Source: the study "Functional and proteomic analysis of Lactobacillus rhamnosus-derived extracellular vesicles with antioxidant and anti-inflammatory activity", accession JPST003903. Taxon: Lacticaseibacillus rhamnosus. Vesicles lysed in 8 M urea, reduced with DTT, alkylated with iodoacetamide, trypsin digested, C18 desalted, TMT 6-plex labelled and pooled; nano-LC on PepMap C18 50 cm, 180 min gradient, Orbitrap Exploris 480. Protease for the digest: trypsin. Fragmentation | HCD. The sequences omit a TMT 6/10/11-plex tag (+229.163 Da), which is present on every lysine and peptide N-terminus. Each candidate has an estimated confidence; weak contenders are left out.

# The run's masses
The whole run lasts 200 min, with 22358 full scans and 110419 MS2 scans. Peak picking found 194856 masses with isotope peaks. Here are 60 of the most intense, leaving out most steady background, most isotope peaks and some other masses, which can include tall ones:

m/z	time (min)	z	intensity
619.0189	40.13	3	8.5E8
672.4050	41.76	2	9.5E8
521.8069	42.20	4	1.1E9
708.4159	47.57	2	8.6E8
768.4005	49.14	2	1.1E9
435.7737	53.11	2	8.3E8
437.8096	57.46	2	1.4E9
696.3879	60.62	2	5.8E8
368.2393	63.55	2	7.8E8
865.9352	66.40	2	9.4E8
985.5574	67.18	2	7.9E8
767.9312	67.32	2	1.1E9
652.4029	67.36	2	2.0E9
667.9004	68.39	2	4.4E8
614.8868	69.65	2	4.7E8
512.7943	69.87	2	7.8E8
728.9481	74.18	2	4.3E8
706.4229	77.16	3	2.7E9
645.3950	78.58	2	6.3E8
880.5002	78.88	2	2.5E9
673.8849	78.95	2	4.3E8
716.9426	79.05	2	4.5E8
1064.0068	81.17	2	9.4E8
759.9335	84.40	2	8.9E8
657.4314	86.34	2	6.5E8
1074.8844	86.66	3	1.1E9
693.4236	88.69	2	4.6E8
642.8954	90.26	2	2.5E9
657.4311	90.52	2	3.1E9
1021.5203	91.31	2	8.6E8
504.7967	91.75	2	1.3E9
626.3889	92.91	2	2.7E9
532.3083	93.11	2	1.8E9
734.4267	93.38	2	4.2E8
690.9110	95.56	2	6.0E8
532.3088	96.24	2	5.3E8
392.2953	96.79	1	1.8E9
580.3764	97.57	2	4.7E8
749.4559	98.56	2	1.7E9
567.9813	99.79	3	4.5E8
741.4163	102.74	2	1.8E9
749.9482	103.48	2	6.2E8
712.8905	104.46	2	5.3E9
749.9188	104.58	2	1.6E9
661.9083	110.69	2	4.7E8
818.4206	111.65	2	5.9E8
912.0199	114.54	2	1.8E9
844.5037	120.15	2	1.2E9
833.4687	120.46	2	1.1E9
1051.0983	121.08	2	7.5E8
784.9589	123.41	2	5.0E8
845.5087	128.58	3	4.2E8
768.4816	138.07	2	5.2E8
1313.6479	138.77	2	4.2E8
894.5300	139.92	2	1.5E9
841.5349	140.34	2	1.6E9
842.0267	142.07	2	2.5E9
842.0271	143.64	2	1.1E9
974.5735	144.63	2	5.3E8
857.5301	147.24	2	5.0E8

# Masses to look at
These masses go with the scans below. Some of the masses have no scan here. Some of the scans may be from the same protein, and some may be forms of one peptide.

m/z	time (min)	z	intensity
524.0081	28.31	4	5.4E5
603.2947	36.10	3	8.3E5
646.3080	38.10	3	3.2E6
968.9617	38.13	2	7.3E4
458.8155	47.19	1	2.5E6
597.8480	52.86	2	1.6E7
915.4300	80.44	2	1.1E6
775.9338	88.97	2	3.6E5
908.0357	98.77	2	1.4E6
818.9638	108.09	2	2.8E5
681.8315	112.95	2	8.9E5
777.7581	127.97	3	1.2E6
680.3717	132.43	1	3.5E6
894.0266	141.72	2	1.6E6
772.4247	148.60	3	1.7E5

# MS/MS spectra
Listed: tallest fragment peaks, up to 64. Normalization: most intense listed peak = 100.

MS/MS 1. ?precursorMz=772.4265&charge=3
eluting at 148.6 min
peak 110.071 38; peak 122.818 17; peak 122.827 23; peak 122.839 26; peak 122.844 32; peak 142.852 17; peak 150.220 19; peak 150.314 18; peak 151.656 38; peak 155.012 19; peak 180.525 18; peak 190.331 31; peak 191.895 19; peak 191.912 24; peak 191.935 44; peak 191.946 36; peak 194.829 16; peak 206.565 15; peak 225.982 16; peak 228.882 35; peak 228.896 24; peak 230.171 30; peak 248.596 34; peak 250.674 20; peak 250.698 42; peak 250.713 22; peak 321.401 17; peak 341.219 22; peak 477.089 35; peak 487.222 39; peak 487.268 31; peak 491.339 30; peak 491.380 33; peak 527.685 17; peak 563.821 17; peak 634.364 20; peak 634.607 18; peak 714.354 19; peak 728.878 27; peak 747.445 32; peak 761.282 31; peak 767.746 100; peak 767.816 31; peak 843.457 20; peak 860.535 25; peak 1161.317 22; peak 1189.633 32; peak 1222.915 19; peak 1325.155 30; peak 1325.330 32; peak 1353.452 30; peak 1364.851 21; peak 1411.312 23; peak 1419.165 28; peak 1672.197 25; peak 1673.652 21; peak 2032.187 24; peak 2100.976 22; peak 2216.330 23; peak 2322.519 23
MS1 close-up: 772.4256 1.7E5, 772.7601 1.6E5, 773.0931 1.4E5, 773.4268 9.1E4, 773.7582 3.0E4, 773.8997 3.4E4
Possible identities:
1. SELSMIEVAHEILEEK, 90%
From: Probable DNA-directed RNA polymerase subunit delta (rpoE, A0A6N2ZCW5)
Assigned peaks:
peak 110.071 38 (imm H); peak 122.818 17 (n/a); peak 122.827 23 (n/a); peak 122.839 26 (n/a); peak 122.844 32 (n/a); peak 142.852 17 (n/a); peak 150.220 19 (n/a); peak 150.314 18 (n/a); peak 151.656 38 (n/a); peak 155.012 19 (n/a); peak 180.525 18 (n/a); peak 190.331 31 (n/a); peak 191.895 19 (n/a); peak 191.912 24 (n/a); peak 191.935 44 (n/a); peak 191.946 36 (n/a); peak 194.829 16 (n/a); peak 206.565 15 (n/a); peak 225.982 16 (n/a); peak 228.882 35 (n/a); peak 228.896 24 (n/a); peak 230.171 30 (cleaved tag); peak 248.596 34 (n/a); peak 250.674 20 (n/a); peak 250.698 42 (n/a); peak 250.713 22 (n/a); peak 321.401 17 (n/a); peak 341.219 22 (n/a); peak 477.089 35 (n/a); peak 487.222 39 (n/a); peak 487.268 31 (n/a); peak 491.339 30 (n/a); peak 491.380 33 (n/a); peak 527.685 17 (n/a); peak 563.821 17 (y7(2+)); peak 634.364 20 (y3); peak 634.607 18 (n/a); peak 714.354 19 (n/a); peak 728.878 27 (n/a); peak 747.445 32 (y4); peak 761.282 31 (n/a); peak 767.746 100 (n/a); peak 767.816 31 (n/a); peak 843.457 20 (n/a); peak 860.535 25 (y5); peak 1161.317 22 (n/a); peak 1189.633 32 (b9); peak 1222.915 19 (n/a); peak 1325.155 30 (n/a); peak 1325.330 32 (n/a); peak 1353.452 30 (n/a); peak 1364.851 21 (n/a); peak 1411.312 23 (n/a); peak 1419.165 28 (n/a); peak 1672.197 25 (n/a); peak 1673.652 21 (n/a); peak 2032.187 24 (n/a); peak 2100.976 22 (n/a); peak 2216.330 23 (n/a); peak 2322.519 23 (n/a)

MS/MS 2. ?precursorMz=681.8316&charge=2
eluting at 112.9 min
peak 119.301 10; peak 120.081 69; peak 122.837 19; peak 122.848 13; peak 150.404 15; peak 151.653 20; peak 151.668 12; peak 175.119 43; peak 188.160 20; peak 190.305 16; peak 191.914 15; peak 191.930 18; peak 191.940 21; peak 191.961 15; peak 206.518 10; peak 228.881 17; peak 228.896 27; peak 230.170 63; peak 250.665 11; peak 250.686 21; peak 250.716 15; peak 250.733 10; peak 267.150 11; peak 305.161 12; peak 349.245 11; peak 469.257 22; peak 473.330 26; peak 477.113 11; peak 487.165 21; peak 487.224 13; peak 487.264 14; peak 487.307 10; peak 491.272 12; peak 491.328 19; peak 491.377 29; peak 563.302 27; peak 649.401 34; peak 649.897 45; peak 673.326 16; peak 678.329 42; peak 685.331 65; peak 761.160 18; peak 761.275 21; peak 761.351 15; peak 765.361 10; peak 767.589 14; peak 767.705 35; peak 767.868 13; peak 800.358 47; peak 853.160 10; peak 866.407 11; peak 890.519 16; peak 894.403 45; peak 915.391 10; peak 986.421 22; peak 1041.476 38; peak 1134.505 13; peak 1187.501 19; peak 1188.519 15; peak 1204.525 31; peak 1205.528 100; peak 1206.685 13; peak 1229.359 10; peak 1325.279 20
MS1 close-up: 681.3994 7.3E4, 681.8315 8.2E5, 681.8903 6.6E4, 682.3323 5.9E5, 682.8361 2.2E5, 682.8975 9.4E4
Possible identities:
1. FADDSEFFR, 99%
From: Cytochrome BD biosynthesis protein (CYJ91_07890, A0AAP8J0I8)
Assigned peaks:
peak 119.301 10 (n/a); peak 120.081 69 (imm F); peak 122.837 19 (n/a); peak 122.848 13 (n/a); peak 150.404 15 (n/a); peak 151.653 20 (n/a); peak 151.668 12 (n/a); peak 175.119 43 (y1); peak 188.160 20 (n/a); peak 190.305 16 (n/a); peak 191.914 15 (n/a); peak 191.930 18 (n/a); peak 191.940 21 (n/a); peak 191.961 15 (n/a); peak 206.518 10 (n/a); peak 228.881 17 (n/a); peak 228.896 27 (n/a); peak 230.170 63 (cleaved tag); peak 250.665 11 (n/a); peak 250.686 21 (n/a); peak 250.716 15 (n/a); peak 250.733 10 (n/a); peak 267.150 11 (n/a); peak 305.161 12 (y2-NH3); peak 349.245 11 (a1); peak 469.257 22 (y3); peak 473.330 26 (n/a); peak 477.113 11 (n/a); peak 487.165 21 (n/a); peak 487.224 13 (n/a); peak 487.264 14 (n/a); peak 487.307 10 (n/a); peak 491.272 12 (n/a); peak 491.328 19 (n/a); peak 491.377 29 (n/a); peak 563.302 27 (b3); peak 649.401 34 (n/a); peak 649.897 45 (n/a); peak 673.326 16 (n/a); peak 678.329 42 (b4); peak 685.331 65 (y5); peak 761.160 18 (n/a); peak 761.275 21 (n/a); peak 761.351 15 (n/a); peak 765.361 10 (b5); peak 767.589 14 (n/a); peak 767.705 35 (n/a); peak 767.868 13 (n/a); peak 800.358 47 (y6); peak 853.160 10 (n/a); peak 866.407 11 (a6); peak 890.519 16 (n/a); peak 894.403 45 (b6); peak 915.391 10 (y7); peak 986.421 22 (y8); peak 1041.476 38 (b7); peak 1134.505 13 (n/a); peak 1187.501 19 (n/a); peak 1188.519 15 (n/a); peak 1204.525 31 (n/a); peak 1205.528 100 (n/a); peak 1206.685 13 (n/a); peak 1229.359 10 (n/a); peak 1325.279 20 (n/a)

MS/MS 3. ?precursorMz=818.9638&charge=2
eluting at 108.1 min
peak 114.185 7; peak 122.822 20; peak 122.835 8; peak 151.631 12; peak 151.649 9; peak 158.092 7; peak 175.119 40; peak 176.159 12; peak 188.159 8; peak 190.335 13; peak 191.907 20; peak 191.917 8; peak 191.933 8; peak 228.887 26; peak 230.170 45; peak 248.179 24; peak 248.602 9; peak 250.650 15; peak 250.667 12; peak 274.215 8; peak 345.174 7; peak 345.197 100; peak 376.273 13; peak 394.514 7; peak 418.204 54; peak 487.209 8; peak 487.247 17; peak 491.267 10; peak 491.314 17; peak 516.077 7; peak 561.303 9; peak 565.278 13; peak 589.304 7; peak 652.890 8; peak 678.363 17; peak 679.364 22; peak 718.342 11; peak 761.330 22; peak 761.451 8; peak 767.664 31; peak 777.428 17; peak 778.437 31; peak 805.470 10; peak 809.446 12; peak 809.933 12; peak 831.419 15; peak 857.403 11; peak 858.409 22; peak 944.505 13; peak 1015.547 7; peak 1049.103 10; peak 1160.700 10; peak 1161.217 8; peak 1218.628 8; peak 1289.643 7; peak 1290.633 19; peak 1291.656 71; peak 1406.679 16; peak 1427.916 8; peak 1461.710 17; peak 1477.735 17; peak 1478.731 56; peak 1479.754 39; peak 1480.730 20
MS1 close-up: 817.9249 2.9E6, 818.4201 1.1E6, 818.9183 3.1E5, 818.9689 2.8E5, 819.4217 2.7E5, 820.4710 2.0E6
Possible identities:
1. TEEEILANMK isolated at M+1, 65%
From: Multidrug ABC transporter permease/ATP-binding protein (BWR10_07720, A0AAP7FZ64), if the peptide is right
Assigned peaks:
peak 114.185 7 (n/a); peak 122.822 20 (n/a); peak 122.835 8 (n/a); peak 151.631 12 (n/a); peak 151.649 9 (n/a); peak 158.092 7 (n/a); peak 175.119 40 (n/a); peak 176.159 12 (n/a); peak 188.159 8 (n/a); peak 190.335 13 (n/a); peak 191.907 20 (n/a); peak 191.917 8 (n/a); peak 191.933 8 (n/a); peak 228.887 26 (n/a); peak 230.170 45 (cleaved tag); peak 248.179 24 (n/a); peak 248.602 9 (n/a); peak 250.650 15 (n/a); peak 250.667 12 (n/a); peak 274.215 8 (n/a); peak 345.174 7 (n/a); peak 345.197 100 (n/a); peak 376.273 13 (y1); peak 394.514 7 (n/a); peak 418.204 54 (n/a); peak 487.209 8 (n/a); peak 487.247 17 (n/a); peak 491.267 10 (n/a); peak 491.314 17 (n/a); peak 516.077 7 (n/a); peak 561.303 9 (a3); peak 565.278 13 (n/a); peak 589.304 7 (b3); peak 652.890 8 (n/a); peak 678.363 17 (n/a); peak 679.364 22 (n/a); peak 718.342 11 (b4); peak 761.330 22 (n/a); peak 761.451 8 (n/a); peak 767.664 31 (n/a); peak 777.428 17 (n/a); peak 778.437 31 (n/a); peak 805.470 10 (y5); peak 809.446 12 (prec-H2O(2+)); peak 809.933 12 (prec-NH3(2+)); peak 831.419 15 (b5); peak 857.403 11 (n/a); peak 858.409 22 (n/a); peak 944.505 13 (b6); peak 1015.547 7 (b7); peak 1049.103 10 (n/a); peak 1160.700 10 (n/a); peak 1161.217 8 (n/a); peak 1218.628 8 (n/a); peak 1289.643 7 (n/a); peak 1290.633 19 (n/a); peak 1291.656 71 (n/a); peak 1406.679 16 (n/a); peak 1427.916 8 (n/a); peak 1461.710 17 (n/a); peak 1477.735 17 (n/a); peak 1478.731 56 (n/a); peak 1479.754 39 (n/a); peak 1480.730 20 (n/a)

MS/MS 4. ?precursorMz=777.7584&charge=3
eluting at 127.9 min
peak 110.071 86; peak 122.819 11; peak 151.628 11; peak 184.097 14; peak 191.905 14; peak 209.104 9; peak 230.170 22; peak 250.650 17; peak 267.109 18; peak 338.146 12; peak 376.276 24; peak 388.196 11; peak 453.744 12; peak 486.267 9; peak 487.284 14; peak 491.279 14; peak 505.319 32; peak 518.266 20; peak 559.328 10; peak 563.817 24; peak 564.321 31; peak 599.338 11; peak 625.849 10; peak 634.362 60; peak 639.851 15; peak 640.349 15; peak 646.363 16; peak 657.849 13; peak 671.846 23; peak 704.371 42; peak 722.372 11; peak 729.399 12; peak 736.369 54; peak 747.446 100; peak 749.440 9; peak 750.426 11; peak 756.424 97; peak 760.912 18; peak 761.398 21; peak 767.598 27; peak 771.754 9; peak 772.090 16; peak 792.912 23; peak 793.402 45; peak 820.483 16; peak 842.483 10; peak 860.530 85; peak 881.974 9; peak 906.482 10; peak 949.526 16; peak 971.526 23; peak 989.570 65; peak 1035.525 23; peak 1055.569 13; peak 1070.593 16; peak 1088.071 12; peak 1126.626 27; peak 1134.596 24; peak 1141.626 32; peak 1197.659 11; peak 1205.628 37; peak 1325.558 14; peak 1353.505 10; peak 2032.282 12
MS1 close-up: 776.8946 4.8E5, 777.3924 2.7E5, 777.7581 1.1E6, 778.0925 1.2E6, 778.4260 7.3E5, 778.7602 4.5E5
Relative to scan 1, the neutral mass is about 16.00 Da heavier. Shared peaks include scan 1's y3, y4, y5 and y7(2+). Moved by the same mass: that scan's b9 to 1205.628.
Possible identities:
1. SELSM[Oxidation]IEVAHEILEEK, 99%
From: Probable DNA-directed RNA polymerase subunit delta (rpoE, A0A6N2ZCW5)
Assigned peaks:
peak 110.071 86 (imm H); peak 122.819 11 (n/a); peak 151.628 11 (n/a); peak 184.097 14 (n/a); peak 191.905 14 (n/a); peak 209.104 9 (internal AH); peak 230.170 22 (cleaved tag); peak 250.650 17 (n/a); peak 267.109 18 (internal HE); peak 338.146 12 (internal AHE); peak 376.276 24 (y1); peak 388.196 11 (n/a); peak 453.744 12 (n/a); peak 486.267 9 (n/a); peak 487.284 14 (n/a); peak 491.279 14 (n/a); peak 505.319 32 (y2); peak 518.266 20 (n/a); peak 559.328 10 (b3); peak 563.817 24 (y7(2+)); peak 564.321 31 (y7(2+) iso1); peak 599.338 11 (y8(2+)); peak 625.849 10 (n/a); peak 634.362 60 (y3); peak 639.851 15 (n/a); peak 640.349 15 (n/a); peak 646.363 16 (b4); peak 657.849 13 (n/a); peak 671.846 23 (b10(2+)); peak 704.371 42 (n/a); peak 722.372 11 (n/a); peak 729.399 12 (b5-CH4SO); peak 736.369 54 (b11(2+)); peak 747.446 100 (y4); peak 749.440 9 (n/a); peak 750.426 11 (n/a); peak 756.424 97 (prec-CH4SO(3+)); peak 760.912 18 (n/a); peak 761.398 21 (n/a); peak 767.598 27 (n/a); peak 771.754 9 (prec-H2O(3+)); peak 772.090 16 (prec-H2O(3+) iso1); peak 792.912 23 (b12(2+)); peak 793.402 45 (b5); peak 820.483 16 (n/a); peak 842.483 10 (b6-CH4SO); peak 860.530 85 (y5); peak 881.974 9 (n/a); peak 906.482 10 (b6); peak 949.526 16 (n/a); peak 971.526 23 (b7-CH4SO); peak 989.570 65 (y6); peak 1035.525 23 (b7); peak 1055.569 13 (n/a); peak 1070.593 16 (b8-CH4SO); peak 1088.071 12 (n/a); peak 1126.626 27 (y7); peak 1134.596 24 (b8); peak 1141.626 32 (b9-CH4SO); peak 1197.659 11 (y8); peak 1205.628 37 (b9); peak 1325.558 14 (n/a); peak 1353.505 10 (n/a); peak 2032.282 12 (n/a)

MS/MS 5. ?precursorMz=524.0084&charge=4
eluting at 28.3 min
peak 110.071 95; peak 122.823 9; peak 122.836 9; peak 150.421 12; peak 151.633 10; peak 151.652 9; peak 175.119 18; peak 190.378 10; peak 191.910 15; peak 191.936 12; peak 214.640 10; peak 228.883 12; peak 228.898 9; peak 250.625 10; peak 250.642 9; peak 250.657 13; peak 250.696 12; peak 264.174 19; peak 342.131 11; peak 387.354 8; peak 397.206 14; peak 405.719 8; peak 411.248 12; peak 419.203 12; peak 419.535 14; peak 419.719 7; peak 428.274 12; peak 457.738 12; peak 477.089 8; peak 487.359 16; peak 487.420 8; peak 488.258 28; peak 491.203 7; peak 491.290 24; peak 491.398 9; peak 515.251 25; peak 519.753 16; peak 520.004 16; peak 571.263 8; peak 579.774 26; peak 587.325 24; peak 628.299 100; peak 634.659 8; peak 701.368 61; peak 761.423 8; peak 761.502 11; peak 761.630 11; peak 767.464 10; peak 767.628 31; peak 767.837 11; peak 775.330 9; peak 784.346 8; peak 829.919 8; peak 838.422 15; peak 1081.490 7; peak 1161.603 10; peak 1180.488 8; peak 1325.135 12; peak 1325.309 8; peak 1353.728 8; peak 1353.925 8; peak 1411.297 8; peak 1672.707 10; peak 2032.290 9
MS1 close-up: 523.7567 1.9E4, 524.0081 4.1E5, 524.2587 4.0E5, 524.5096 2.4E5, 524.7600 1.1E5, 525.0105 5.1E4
Possible identities:
1. EEVNHPEDEEEVPRR, 99%
From: Probable DNA-directed RNA polymerase subunit delta (rpoE, A0A6N2ZCW5)
Assigned peaks:
peak 110.071 95 (imm H); peak 122.823 9 (n/a); peak 122.836 9 (n/a); peak 150.421 12 (n/a); peak 151.633 10 (n/a); peak 151.652 9 (n/a); peak 175.119 18 (y1); peak 190.378 10 (n/a); peak 191.910 15 (n/a); peak 191.936 12 (n/a); peak 214.640 10 (y3(2+)); peak 228.883 12 (n/a); peak 228.898 9 (n/a); peak 250.625 10 (n/a); peak 250.642 9 (n/a); peak 250.657 13 (n/a); peak 250.696 12 (n/a); peak 264.174 19 (y4(2+)); peak 342.131 11 (internal PED); peak 387.354 8 (n/a); peak 397.206 14 (n/a); peak 405.719 8 (n/a); peak 411.248 12 (y3-NH3); peak 419.203 12 (y10(3+)); peak 419.535 14 (y10(3+) iso1); peak 419.719 7 (b5(2+)); peak 428.274 12 (y3); peak 457.738 12 (y7(2+)); peak 477.089 8 (n/a); peak 487.359 16 (n/a); peak 487.420 8 (n/a); peak 488.258 28 (b2); peak 491.203 7 (n/a); peak 491.290 24 (n/a); peak 491.398 9 (n/a); peak 515.251 25 (y8(2+)); peak 519.753 16 (prec-NH3(4+)); peak 520.004 16 (prec-NH3(4+) iso1); peak 571.263 8 (y9-NH3(2+)); peak 579.774 26 (y9(2+)); peak 587.325 24 (b3); peak 628.299 100 (y10(2+)); peak 634.659 8 (n/a); peak 701.368 61 (b4); peak 761.423 8 (n/a); peak 761.502 11 (n/a); peak 761.630 11 (n/a); peak 767.464 10 (n/a); peak 767.628 31 (n/a); peak 767.837 11 (n/a); peak 775.330 9 (b11-NH3(2+)); peak 784.346 8 (n/a); peak 829.919 8 (n/a); peak 838.422 15 (b5); peak 1081.490 7 (n/a); peak 1161.603 10 (n/a); peak 1180.488 8 (n/a); peak 1325.135 12 (n/a); peak 1325.309 8 (n/a); peak 1353.728 8 (n/a); peak 1353.925 8 (n/a); peak 1411.297 8 (n/a); peak 1672.707 10 (n/a); peak 2032.290 9 (n/a)

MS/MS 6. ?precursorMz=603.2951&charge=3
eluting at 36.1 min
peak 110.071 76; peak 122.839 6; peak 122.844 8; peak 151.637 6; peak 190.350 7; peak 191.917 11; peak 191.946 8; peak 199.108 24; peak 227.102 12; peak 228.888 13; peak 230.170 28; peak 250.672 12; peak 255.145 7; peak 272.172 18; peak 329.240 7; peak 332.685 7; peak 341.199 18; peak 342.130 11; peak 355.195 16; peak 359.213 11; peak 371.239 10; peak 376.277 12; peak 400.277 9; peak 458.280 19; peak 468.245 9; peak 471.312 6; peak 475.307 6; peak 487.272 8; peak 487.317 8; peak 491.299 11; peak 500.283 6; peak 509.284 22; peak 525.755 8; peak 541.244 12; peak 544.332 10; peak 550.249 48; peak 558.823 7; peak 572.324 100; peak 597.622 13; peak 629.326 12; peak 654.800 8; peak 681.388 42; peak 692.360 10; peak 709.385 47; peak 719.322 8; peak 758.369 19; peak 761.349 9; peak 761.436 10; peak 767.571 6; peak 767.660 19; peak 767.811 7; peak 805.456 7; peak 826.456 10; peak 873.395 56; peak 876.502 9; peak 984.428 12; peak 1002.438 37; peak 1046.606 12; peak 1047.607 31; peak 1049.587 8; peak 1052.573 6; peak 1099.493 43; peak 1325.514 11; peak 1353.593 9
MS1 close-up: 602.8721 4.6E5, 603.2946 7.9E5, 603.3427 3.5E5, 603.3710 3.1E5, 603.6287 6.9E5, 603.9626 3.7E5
Possible identities:
1. EVNHPEDEEEVPR, 99%
From: Probable DNA-directed RNA polymerase subunit delta (rpoE, A0A6N2ZCW5)
Assigned peaks:
peak 110.071 76 (imm H); peak 122.839 6 (n/a); peak 122.844 8 (n/a); peak 151.637 6 (n/a); peak 190.350 7 (n/a); peak 191.917 11 (n/a); peak 191.946 8 (n/a); peak 199.108 24 (internal PE-CO); peak 227.102 12 (internal PE); peak 228.888 13 (n/a); peak 230.170 28 (cleaved tag); peak 250.672 12 (n/a); peak 255.145 7 (y2-NH3); peak 272.172 18 (y2); peak 329.240 7 (n/a); peak 332.685 7 (n/a); peak 341.199 18 (n/a); peak 342.130 11 (internal PED); peak 355.195 16 (b4(2+)); peak 359.213 11 (b1); peak 371.239 10 (y3); peak 376.277 12 (n/a); peak 400.277 9 (n/a); peak 458.280 19 (b2); peak 468.245 9 (b6(2+)); peak 471.312 6 (n/a); peak 475.307 6 (n/a); peak 487.272 8 (n/a); peak 487.317 8 (n/a); peak 491.299 11 (n/a); peak 500.283 6 (y4); peak 509.284 22 (n/a); peak 525.755 8 (b7(2+)); peak 541.244 12 (y9-H2O(2+)); peak 544.332 10 (a3); peak 550.249 48 (y9(2+)); peak 558.823 7 (n/a); peak 572.324 100 (b3); peak 597.622 13 (prec-NH3(3+)); peak 629.326 12 (y5); peak 654.800 8 (b9(2+)); peak 681.388 42 (a4); peak 692.360 10 (b4-NH3); peak 709.385 47 (b4); peak 719.322 8 (b10(2+)); peak 758.369 19 (y6); peak 761.349 9 (n/a); peak 761.436 10 (n/a); peak 767.571 6 (n/a); peak 767.660 19 (n/a); peak 767.811 7 (n/a); peak 805.456 7 (n/a); peak 826.456 10 (n/a); peak 873.395 56 (y7); peak 876.502 9 (n/a); peak 984.428 12 (y8-H2O); peak 1002.438 37 (y8); peak 1046.606 12 (n/a); peak 1047.607 31 (n/a); peak 1049.587 8 (n/a); peak 1052.573 6 (n/a); peak 1099.493 43 (y9); peak 1325.514 11 (n/a); peak 1353.593 9 (n/a)

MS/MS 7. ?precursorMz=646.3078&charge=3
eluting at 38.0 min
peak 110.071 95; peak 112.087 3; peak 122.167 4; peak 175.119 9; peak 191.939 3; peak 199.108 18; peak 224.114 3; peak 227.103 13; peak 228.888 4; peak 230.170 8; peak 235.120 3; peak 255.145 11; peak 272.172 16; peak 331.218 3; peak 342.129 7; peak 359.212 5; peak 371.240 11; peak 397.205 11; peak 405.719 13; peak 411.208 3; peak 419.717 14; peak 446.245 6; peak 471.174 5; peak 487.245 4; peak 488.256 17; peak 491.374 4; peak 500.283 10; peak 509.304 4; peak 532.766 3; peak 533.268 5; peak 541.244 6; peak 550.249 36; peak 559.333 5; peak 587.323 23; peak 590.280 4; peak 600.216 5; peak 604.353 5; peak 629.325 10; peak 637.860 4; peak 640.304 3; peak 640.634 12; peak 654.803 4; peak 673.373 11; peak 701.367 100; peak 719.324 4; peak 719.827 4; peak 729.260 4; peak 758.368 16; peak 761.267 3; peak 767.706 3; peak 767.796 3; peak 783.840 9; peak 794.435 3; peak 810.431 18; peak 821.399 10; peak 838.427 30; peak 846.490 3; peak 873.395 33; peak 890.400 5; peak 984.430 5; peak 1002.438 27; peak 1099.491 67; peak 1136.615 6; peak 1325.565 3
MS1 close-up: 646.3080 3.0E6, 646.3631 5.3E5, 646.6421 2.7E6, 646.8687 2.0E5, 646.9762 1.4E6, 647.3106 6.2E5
Relative to scan 6, the neutral mass is about 129.04 Da heavier. Shared peaks include that scan's y3, y4, y5, y6, y7, y8, y9 and y9(2+). Shifted by that mass, divided by the ion's charge: scan 6's b2 to 587.323 (b3 here), b3 to 701.367 (b4 here), b4 to 838.427 (b5 here), b4(2+) to 419.717 (b5(2+) here), b6(2+) to 532.766 (b7(2+) here).
Possible identities:
1. EEVNHPEDEEEVPR, 99%
From: Probable DNA-directed RNA polymerase subunit delta (rpoE, A0A6N2ZCW5)
Assigned peaks:
peak 110.071 95 (imm H); peak 112.087 3 (imm R-NH3); peak 122.167 4 (n/a); peak 175.119 9 (y1); peak 191.939 3 (n/a); peak 199.108 18 (internal PE-CO); peak 224.114 3 (n/a); peak 227.103 13 (internal PE); peak 228.888 4 (n/a); peak 230.170 8 (cleaved tag); peak 235.120 3 (internal HP); peak 255.145 11 (y2-NH3); peak 272.172 16 (y2); peak 331.218 3 (a1); peak 342.129 7 (internal PED); peak 359.212 5 (b1); peak 371.240 11 (y3); peak 397.205 11 (n/a); peak 405.719 13 (n/a); peak 411.208 3 (b5-NH3(2+)); peak 419.717 14 (b5(2+)); peak 446.245 6 (n/a); peak 471.174 5 (internal PEDE); peak 487.245 4 (n/a); peak 488.256 17 (b2); peak 491.374 4 (n/a); peak 500.283 10 (y4); peak 509.304 4 (n/a); peak 532.766 3 (b7(2+)); peak 533.268 5 (n/a); peak 541.244 6 (y9-H2O(2+)); peak 550.249 36 (y9(2+)); peak 559.333 5 (a3); peak 587.323 23 (b3); peak 590.280 4 (b8(2+)); peak 600.216 5 (internal PEDEE); peak 604.353 5 (n/a); peak 629.325 10 (y5); peak 637.860 4 (n/a); peak 640.304 3 (prec-H2O(3+)); peak 640.634 12 (prec-NH3(3+)); peak 654.803 4 (b9(2+)); peak 673.373 11 (a4); peak 701.367 100 (b4); peak 719.324 4 (b10(2+)); peak 719.827 4 (b10(2+) iso1); peak 729.260 4 (internal PEDEEE); peak 758.368 16 (y6); peak 761.267 3 (n/a); peak 767.706 3 (n/a); peak 767.796 3 (n/a); peak 783.840 9 (b11(2+)); peak 794.435 3 (n/a); peak 810.431 18 (a5); peak 821.399 10 (b5-NH3); peak 838.427 30 (b5); peak 846.490 3 (n/a); peak 873.395 33 (y7); peak 890.400 5 (n/a); peak 984.430 5 (y8-H2O); peak 1002.438 27 (y8); peak 1099.491 67 (y9); peak 1136.615 6 (n/a); peak 1325.565 3 (n/a)

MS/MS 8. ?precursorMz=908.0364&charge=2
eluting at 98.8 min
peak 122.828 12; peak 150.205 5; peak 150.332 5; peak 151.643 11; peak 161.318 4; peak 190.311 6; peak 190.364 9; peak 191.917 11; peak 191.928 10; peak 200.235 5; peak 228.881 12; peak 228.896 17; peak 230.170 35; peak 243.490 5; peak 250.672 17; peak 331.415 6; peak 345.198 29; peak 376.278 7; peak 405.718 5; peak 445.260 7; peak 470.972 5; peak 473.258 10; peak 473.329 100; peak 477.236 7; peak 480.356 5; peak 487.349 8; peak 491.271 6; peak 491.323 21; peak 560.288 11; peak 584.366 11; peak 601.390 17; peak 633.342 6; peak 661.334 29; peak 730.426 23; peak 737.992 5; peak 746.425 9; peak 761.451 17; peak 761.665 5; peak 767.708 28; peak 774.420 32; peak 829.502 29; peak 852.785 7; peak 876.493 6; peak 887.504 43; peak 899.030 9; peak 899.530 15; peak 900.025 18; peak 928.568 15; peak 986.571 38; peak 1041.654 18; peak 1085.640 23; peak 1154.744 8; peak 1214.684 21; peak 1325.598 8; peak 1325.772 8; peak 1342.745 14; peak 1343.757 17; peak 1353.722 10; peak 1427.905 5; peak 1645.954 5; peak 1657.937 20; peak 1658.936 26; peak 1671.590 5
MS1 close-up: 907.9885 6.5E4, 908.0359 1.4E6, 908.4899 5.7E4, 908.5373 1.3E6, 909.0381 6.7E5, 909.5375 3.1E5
Possible identities:
1. DQSTILVVEQPK, 99%
From: Recombination protein RecR (recR, A0AAP8J0M4)
Assigned peaks:
peak 122.828 12 (n/a); peak 150.205 5 (n/a); peak 150.332 5 (n/a); peak 151.643 11 (n/a); peak 161.318 4 (n/a); peak 190.311 6 (n/a); peak 190.364 9 (n/a); peak 191.917 11 (n/a); peak 191.928 10 (n/a); peak 200.235 5 (n/a); peak 228.881 12 (n/a); peak 228.896 17 (n/a); peak 230.170 35 (cleaved tag); peak 243.490 5 (n/a); peak 250.672 17 (n/a); peak 331.415 6 (n/a); peak 345.198 29 (b1); peak 376.278 7 (y1); peak 405.718 5 (n/a); peak 445.260 7 (a2); peak 470.972 5 (n/a); peak 473.258 10 (b2); peak 473.329 100 (y2); peak 477.236 7 (n/a); peak 480.356 5 (n/a); peak 487.349 8 (n/a); peak 491.271 6 (n/a); peak 491.323 21 (n/a); peak 560.288 11 (b3); peak 584.366 11 (y3-NH3); peak 601.390 17 (y3); peak 633.342 6 (a4); peak 661.334 29 (b4); peak 730.426 23 (y4); peak 737.992 5 (n/a); peak 746.425 9 (a5); peak 761.451 17 (n/a); peak 761.665 5 (n/a); peak 767.708 28 (n/a); peak 774.420 32 (b5); peak 829.502 29 (y5); peak 852.785 7 (n/a); peak 876.493 6 (n/a); peak 887.504 43 (b6); peak 899.030 9 (prec-H2O(2+)); peak 899.530 15 (prec-NH3(2+)); peak 900.025 18 (prec-NH3(2+) iso1); peak 928.568 15 (y6); peak 986.571 38 (b7); peak 1041.654 18 (y7); peak 1085.640 23 (b8); peak 1154.744 8 (y8); peak 1214.684 21 (b9); peak 1325.598 8 (n/a); peak 1325.772 8 (y10-NH3); peak 1342.745 14 (b10); peak 1343.757 17 (b10 iso1); peak 1353.722 10 (n/a); peak 1427.905 5 (n/a); peak 1645.954 5 (n/a); peak 1657.937 20 (n/a); peak 1658.936 26 (n/a); peak 1671.590 5 (n/a)

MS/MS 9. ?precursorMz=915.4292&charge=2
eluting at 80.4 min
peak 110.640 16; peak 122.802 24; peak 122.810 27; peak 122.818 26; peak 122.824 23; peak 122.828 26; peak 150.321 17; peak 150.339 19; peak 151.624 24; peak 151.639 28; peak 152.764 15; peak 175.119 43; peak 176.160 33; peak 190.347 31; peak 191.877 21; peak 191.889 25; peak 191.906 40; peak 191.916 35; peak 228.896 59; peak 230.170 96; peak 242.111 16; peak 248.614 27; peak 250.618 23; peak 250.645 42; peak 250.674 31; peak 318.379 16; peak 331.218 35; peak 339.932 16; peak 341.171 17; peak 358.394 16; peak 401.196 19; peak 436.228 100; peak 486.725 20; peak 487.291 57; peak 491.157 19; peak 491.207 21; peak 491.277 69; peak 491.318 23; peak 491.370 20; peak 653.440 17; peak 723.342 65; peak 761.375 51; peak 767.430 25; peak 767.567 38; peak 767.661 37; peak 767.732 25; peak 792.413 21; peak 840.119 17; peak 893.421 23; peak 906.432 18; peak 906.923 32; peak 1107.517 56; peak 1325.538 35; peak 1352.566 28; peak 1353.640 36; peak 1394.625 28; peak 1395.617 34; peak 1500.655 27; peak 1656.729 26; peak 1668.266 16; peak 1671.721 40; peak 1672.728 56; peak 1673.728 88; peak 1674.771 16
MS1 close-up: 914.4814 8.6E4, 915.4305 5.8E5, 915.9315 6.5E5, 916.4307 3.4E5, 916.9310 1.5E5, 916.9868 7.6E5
Possible identities:
1. TFGQEAEDTADFNR, 80%
From: Multidrug ABC transporter permease/ATP-binding protein (BWR10_07720, A0AAP7FZ64), if the peptide is right
Assigned peaks:
peak 110.640 16 (n/a); peak 122.802 24 (n/a); peak 122.810 27 (n/a); peak 122.818 26 (n/a); peak 122.824 23 (n/a); peak 122.828 26 (n/a); peak 150.321 17 (n/a); peak 150.339 19 (n/a); peak 151.624 24 (n/a); peak 151.639 28 (n/a); peak 152.764 15 (n/a); peak 175.119 43 (y1); peak 176.160 33 (n/a); peak 190.347 31 (n/a); peak 191.877 21 (n/a); peak 191.889 25 (n/a); peak 191.906 40 (n/a); peak 191.916 35 (n/a); peak 228.896 59 (n/a); peak 230.170 96 (cleaved tag); peak 242.111 16 (n/a); peak 248.614 27 (n/a); peak 250.618 23 (n/a); peak 250.645 42 (n/a); peak 250.674 31 (n/a); peak 318.379 16 (n/a); peak 331.218 35 (b1); peak 339.932 16 (n/a); peak 341.171 17 (n/a); peak 358.394 16 (n/a); peak 401.196 19 (n/a); peak 436.228 100 (y3); peak 486.725 20 (n/a); peak 487.291 57 (n/a); peak 491.157 19 (n/a); peak 491.207 21 (n/a); peak 491.277 69 (n/a); peak 491.318 23 (n/a); peak 491.370 20 (n/a); peak 653.440 17 (n/a); peak 723.342 65 (y6); peak 761.375 51 (n/a); peak 767.430 25 (n/a); peak 767.567 38 (n/a); peak 767.661 37 (n/a); peak 767.732 25 (n/a); peak 792.413 21 (b5); peak 840.119 17 (n/a); peak 893.421 23 (n/a); peak 906.432 18 (prec-H2O(2+)); peak 906.923 32 (prec-NH3(2+)); peak 1107.517 56 (b8); peak 1325.538 35 (n/a); peak 1352.566 28 (y12); peak 1353.640 36 (n/a); peak 1394.625 28 (b11); peak 1395.617 34 (b11 iso1); peak 1500.655 27 (n/a); peak 1656.729 26 (n/a); peak 1668.266 16 (n/a); peak 1671.721 40 (n/a); peak 1672.728 56 (n/a); peak 1673.728 88 (n/a); peak 1674.771 16 (n/a)

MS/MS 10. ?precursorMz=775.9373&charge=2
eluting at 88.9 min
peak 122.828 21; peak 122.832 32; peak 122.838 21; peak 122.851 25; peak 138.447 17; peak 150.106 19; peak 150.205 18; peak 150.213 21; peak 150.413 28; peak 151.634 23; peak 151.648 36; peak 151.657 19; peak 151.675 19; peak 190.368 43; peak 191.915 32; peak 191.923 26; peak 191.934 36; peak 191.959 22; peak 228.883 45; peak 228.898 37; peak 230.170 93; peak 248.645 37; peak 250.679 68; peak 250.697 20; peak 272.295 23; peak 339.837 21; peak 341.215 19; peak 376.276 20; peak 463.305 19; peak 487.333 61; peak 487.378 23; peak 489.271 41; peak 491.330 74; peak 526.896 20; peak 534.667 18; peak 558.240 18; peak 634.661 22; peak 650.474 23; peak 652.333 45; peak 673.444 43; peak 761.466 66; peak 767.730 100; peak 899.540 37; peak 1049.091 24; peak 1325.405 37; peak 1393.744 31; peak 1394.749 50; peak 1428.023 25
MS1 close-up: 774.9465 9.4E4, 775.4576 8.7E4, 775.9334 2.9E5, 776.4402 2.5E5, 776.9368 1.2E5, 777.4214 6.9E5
Possible identities:
1. MQYPEPISK, 90%
From: Recombination protein RecR (recR, A0AAP8J0M4)
Assigned peaks:
peak 122.828 21 (n/a); peak 122.832 32 (n/a); peak 122.838 21 (n/a); peak 122.851 25 (n/a); peak 138.447 17 (n/a); peak 150.106 19 (n/a); peak 150.205 18 (n/a); peak 150.213 21 (n/a); peak 150.413 28 (n/a); peak 151.634 23 (n/a); peak 151.648 36 (n/a); peak 151.657 19 (n/a); peak 151.675 19 (n/a); peak 190.368 43 (n/a); peak 191.915 32 (n/a); peak 191.923 26 (n/a); peak 191.934 36 (n/a); peak 191.959 22 (n/a); peak 228.883 45 (n/a); peak 228.898 37 (n/a); peak 230.170 93 (cleaved tag); peak 248.645 37 (n/a); peak 250.679 68 (n/a); peak 250.697 20 (n/a); peak 272.295 23 (n/a); peak 339.837 21 (n/a); peak 341.215 19 (n/a); peak 376.276 20 (y1); peak 463.305 19 (y2); peak 487.333 61 (n/a); peak 487.378 23 (n/a); peak 489.271 41 (b2); peak 491.330 74 (n/a); peak 526.896 20 (n/a); peak 534.667 18 (n/a); peak 558.240 18 (n/a); peak 634.661 22 (n/a); peak 650.474 23 (n/a); peak 652.333 45 (b3); peak 673.444 43 (y4); peak 761.466 66 (n/a); peak 767.730 100 (n/a); peak 899.540 37 (y6); peak 1049.091 24 (n/a); peak 1325.405 37 (n/a); peak 1393.744 31 (n/a); peak 1394.749 50 (n/a); peak 1428.023 25 (n/a)

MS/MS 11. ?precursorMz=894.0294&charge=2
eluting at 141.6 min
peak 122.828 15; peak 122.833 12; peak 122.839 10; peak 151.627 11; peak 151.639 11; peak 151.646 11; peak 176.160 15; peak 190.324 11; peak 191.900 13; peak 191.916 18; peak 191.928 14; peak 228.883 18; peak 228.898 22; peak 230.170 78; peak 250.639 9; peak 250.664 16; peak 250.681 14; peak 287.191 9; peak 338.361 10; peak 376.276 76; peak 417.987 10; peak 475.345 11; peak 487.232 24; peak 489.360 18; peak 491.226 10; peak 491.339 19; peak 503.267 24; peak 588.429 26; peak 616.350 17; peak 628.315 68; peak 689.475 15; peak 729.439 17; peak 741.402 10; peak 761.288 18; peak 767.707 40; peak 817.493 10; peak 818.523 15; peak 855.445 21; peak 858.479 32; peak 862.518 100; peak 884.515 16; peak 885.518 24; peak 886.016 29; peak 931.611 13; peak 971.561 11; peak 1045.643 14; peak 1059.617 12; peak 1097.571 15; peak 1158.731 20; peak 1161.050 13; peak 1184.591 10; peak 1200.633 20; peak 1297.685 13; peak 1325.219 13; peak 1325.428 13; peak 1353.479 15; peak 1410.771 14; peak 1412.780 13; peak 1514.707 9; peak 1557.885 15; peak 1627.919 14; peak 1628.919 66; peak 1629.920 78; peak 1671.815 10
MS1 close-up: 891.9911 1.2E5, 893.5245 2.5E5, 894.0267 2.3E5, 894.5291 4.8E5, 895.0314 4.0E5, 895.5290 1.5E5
Possible identities:
1. GPEDLNIESLLK isolated at M+1, 99%
From: Recombination protein RecR (recR, A0AAP8J0M4)
Assigned peaks:
peak 122.828 15 (n/a); peak 122.833 12 (n/a); peak 122.839 10 (n/a); peak 151.627 11 (n/a); peak 151.639 11 (n/a); peak 151.646 11 (n/a); peak 176.160 15 (n/a); peak 190.324 11 (n/a); peak 191.900 13 (n/a); peak 191.916 18 (n/a); peak 191.928 14 (n/a); peak 228.883 18 (n/a); peak 228.898 22 (n/a); peak 230.170 78 (cleaved tag); peak 250.639 9 (n/a); peak 250.664 16 (n/a); peak 250.681 14 (n/a); peak 287.191 9 (b1); peak 338.361 10 (n/a); peak 376.276 76 (y1); peak 417.987 10 (n/a); peak 475.345 11 (n/a); peak 487.232 24 (n/a); peak 489.360 18 (y2); peak 491.226 10 (n/a); peak 491.339 19 (n/a); peak 503.267 24 (n/a); peak 588.429 26 (n/a); peak 616.350 17 (n/a); peak 628.315 68 (b4); peak 689.475 15 (y4); peak 729.439 17 (n/a); peak 741.402 10 (b5); peak 761.288 18 (n/a); peak 767.707 40 (n/a); peak 817.493 10 (n/a); peak 818.523 15 (y5); peak 855.445 21 (b6); peak 858.479 32 (n/a); peak 862.518 100 (n/a); peak 884.515 16 (prec-H2O(2+)); peak 885.518 24 (n/a); peak 886.016 29 (n/a); peak 931.611 13 (y6); peak 971.561 11 (n/a); peak 1045.643 14 (y7); peak 1059.617 12 (n/a); peak 1097.571 15 (b8); peak 1158.731 20 (y8); peak 1161.050 13 (n/a); peak 1184.591 10 (b9); peak 1200.633 20 (n/a); peak 1297.685 13 (b10); peak 1325.219 13 (n/a); peak 1325.428 13 (n/a); peak 1353.479 15 (n/a); peak 1410.771 14 (b11); peak 1412.780 13 (n/a); peak 1514.707 9 (n/a); peak 1557.885 15 (n/a); peak 1627.919 14 (n/a); peak 1628.919 66 (n/a); peak 1629.920 78 (n/a); peak 1671.815 10 (n/a)

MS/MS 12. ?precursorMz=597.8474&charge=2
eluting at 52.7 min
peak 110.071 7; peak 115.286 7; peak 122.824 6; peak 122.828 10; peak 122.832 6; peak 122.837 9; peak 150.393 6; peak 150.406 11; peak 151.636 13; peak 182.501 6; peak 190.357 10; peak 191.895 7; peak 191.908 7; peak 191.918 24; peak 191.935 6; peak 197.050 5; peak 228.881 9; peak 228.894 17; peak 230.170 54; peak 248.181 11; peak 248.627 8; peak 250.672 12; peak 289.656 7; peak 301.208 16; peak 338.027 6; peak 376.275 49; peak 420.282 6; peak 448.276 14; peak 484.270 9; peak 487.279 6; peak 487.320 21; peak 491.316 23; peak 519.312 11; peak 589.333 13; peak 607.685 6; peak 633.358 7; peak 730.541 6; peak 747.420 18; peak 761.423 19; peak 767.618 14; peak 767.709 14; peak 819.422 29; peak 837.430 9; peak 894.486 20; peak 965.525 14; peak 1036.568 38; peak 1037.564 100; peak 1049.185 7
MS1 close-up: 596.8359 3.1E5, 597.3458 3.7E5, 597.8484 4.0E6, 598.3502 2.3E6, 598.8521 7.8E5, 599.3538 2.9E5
Possible identities:
1. AFANADK, 98%
From: Probable DNA-directed RNA polymerase subunit delta (rpoE, A0A6N2ZCW5)
Assigned peaks:
peak 110.071 7 (n/a); peak 115.286 7 (n/a); peak 122.824 6 (n/a); peak 122.828 10 (n/a); peak 122.832 6 (n/a); peak 122.837 9 (n/a); peak 150.393 6 (n/a); peak 150.406 11 (n/a); peak 151.636 13 (n/a); peak 182.501 6 (n/a); peak 190.357 10 (n/a); peak 191.895 7 (n/a); peak 191.908 7 (n/a); peak 191.918 24 (n/a); peak 191.935 6 (n/a); peak 197.050 5 (n/a); peak 228.881 9 (n/a); peak 228.894 17 (n/a); peak 230.170 54 (cleaved tag); peak 248.181 11 (n/a); peak 248.627 8 (n/a); peak 250.672 12 (n/a); peak 289.656 7 (n/a); peak 301.208 16 (b1); peak 338.027 6 (n/a); peak 376.275 49 (y1); peak 420.282 6 (a2); peak 448.276 14 (b2); peak 484.270 9 (n/a); peak 487.279 6 (n/a); peak 487.320 21 (n/a); peak 491.316 23 (a3); peak 519.312 11 (b3); peak 589.333 13 (prec-NH3(2+)); peak 607.685 6 (n/a); peak 633.358 7 (b4); peak 730.541 6 (n/a); peak 747.420 18 (y5); peak 761.423 19 (n/a); peak 767.618 14 (n/a); peak 767.709 14 (n/a); peak 819.422 29 (b6); peak 837.430 9 (n/a); peak 894.486 20 (y6); peak 965.525 14 (n/a); peak 1036.568 38 (n/a); peak 1037.564 100 (n/a); peak 1049.185 7 (n/a)

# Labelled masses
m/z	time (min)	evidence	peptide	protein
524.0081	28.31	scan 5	EEVNHPEDEEEVPRR	rpoE
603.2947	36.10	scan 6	EVNHPEDEEEVPR	rpoE
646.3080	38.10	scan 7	EEVNHPEDEEEVPR	rpoE
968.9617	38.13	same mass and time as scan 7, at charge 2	EEVNHPEDEEEVPR	rpoE
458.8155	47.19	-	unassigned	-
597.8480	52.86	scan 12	AFANADK	rpoE
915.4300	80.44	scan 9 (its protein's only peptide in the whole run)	TFGQEAEDTADFNR (uncertain)	Multidrug ABC transporter permease/ATP-binding protein (A0AAP7FZ64), if the peptide is right (rests on one peptide)
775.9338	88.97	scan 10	MQYPEPISK	recR
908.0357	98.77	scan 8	DQSTILVVEQPK	recR
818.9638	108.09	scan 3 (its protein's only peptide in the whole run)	TEEEILANMK isolated at M+1 (uncertain)	Multidrug ABC transporter permease/ATP-binding protein (A0AAP7FZ64), if the peptide is right (rests on one peptide)
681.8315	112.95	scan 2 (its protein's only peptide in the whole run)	FADDSEFFR	Cytochrome BD biosynthesis protein (A0AAP8J0I8) (rests on one peptide)
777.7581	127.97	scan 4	SELSM[Oxidation]IEVAHEILEEK	rpoE
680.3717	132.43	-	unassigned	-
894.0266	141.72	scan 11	GPEDLNIESLLK isolated at M+1	recR
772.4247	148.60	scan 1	SELSMIEVAHEILEEK	rpoE

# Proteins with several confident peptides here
- Scans 1, 4, 5, 6, 7 and 12: 5 peptides of Probable DNA-directed RNA polymerase subunit delta (rpoE, A0A6N2ZCW5). These scans cover residues 8-30 and 92-106 of its 226 residues.
- Scans 8, 10 and 11: 3 peptides of Recombination protein RecR (recR, A0AAP8J0M4). These scans cover residues 1-9, 78-89 and 118-129 of its 199 residues.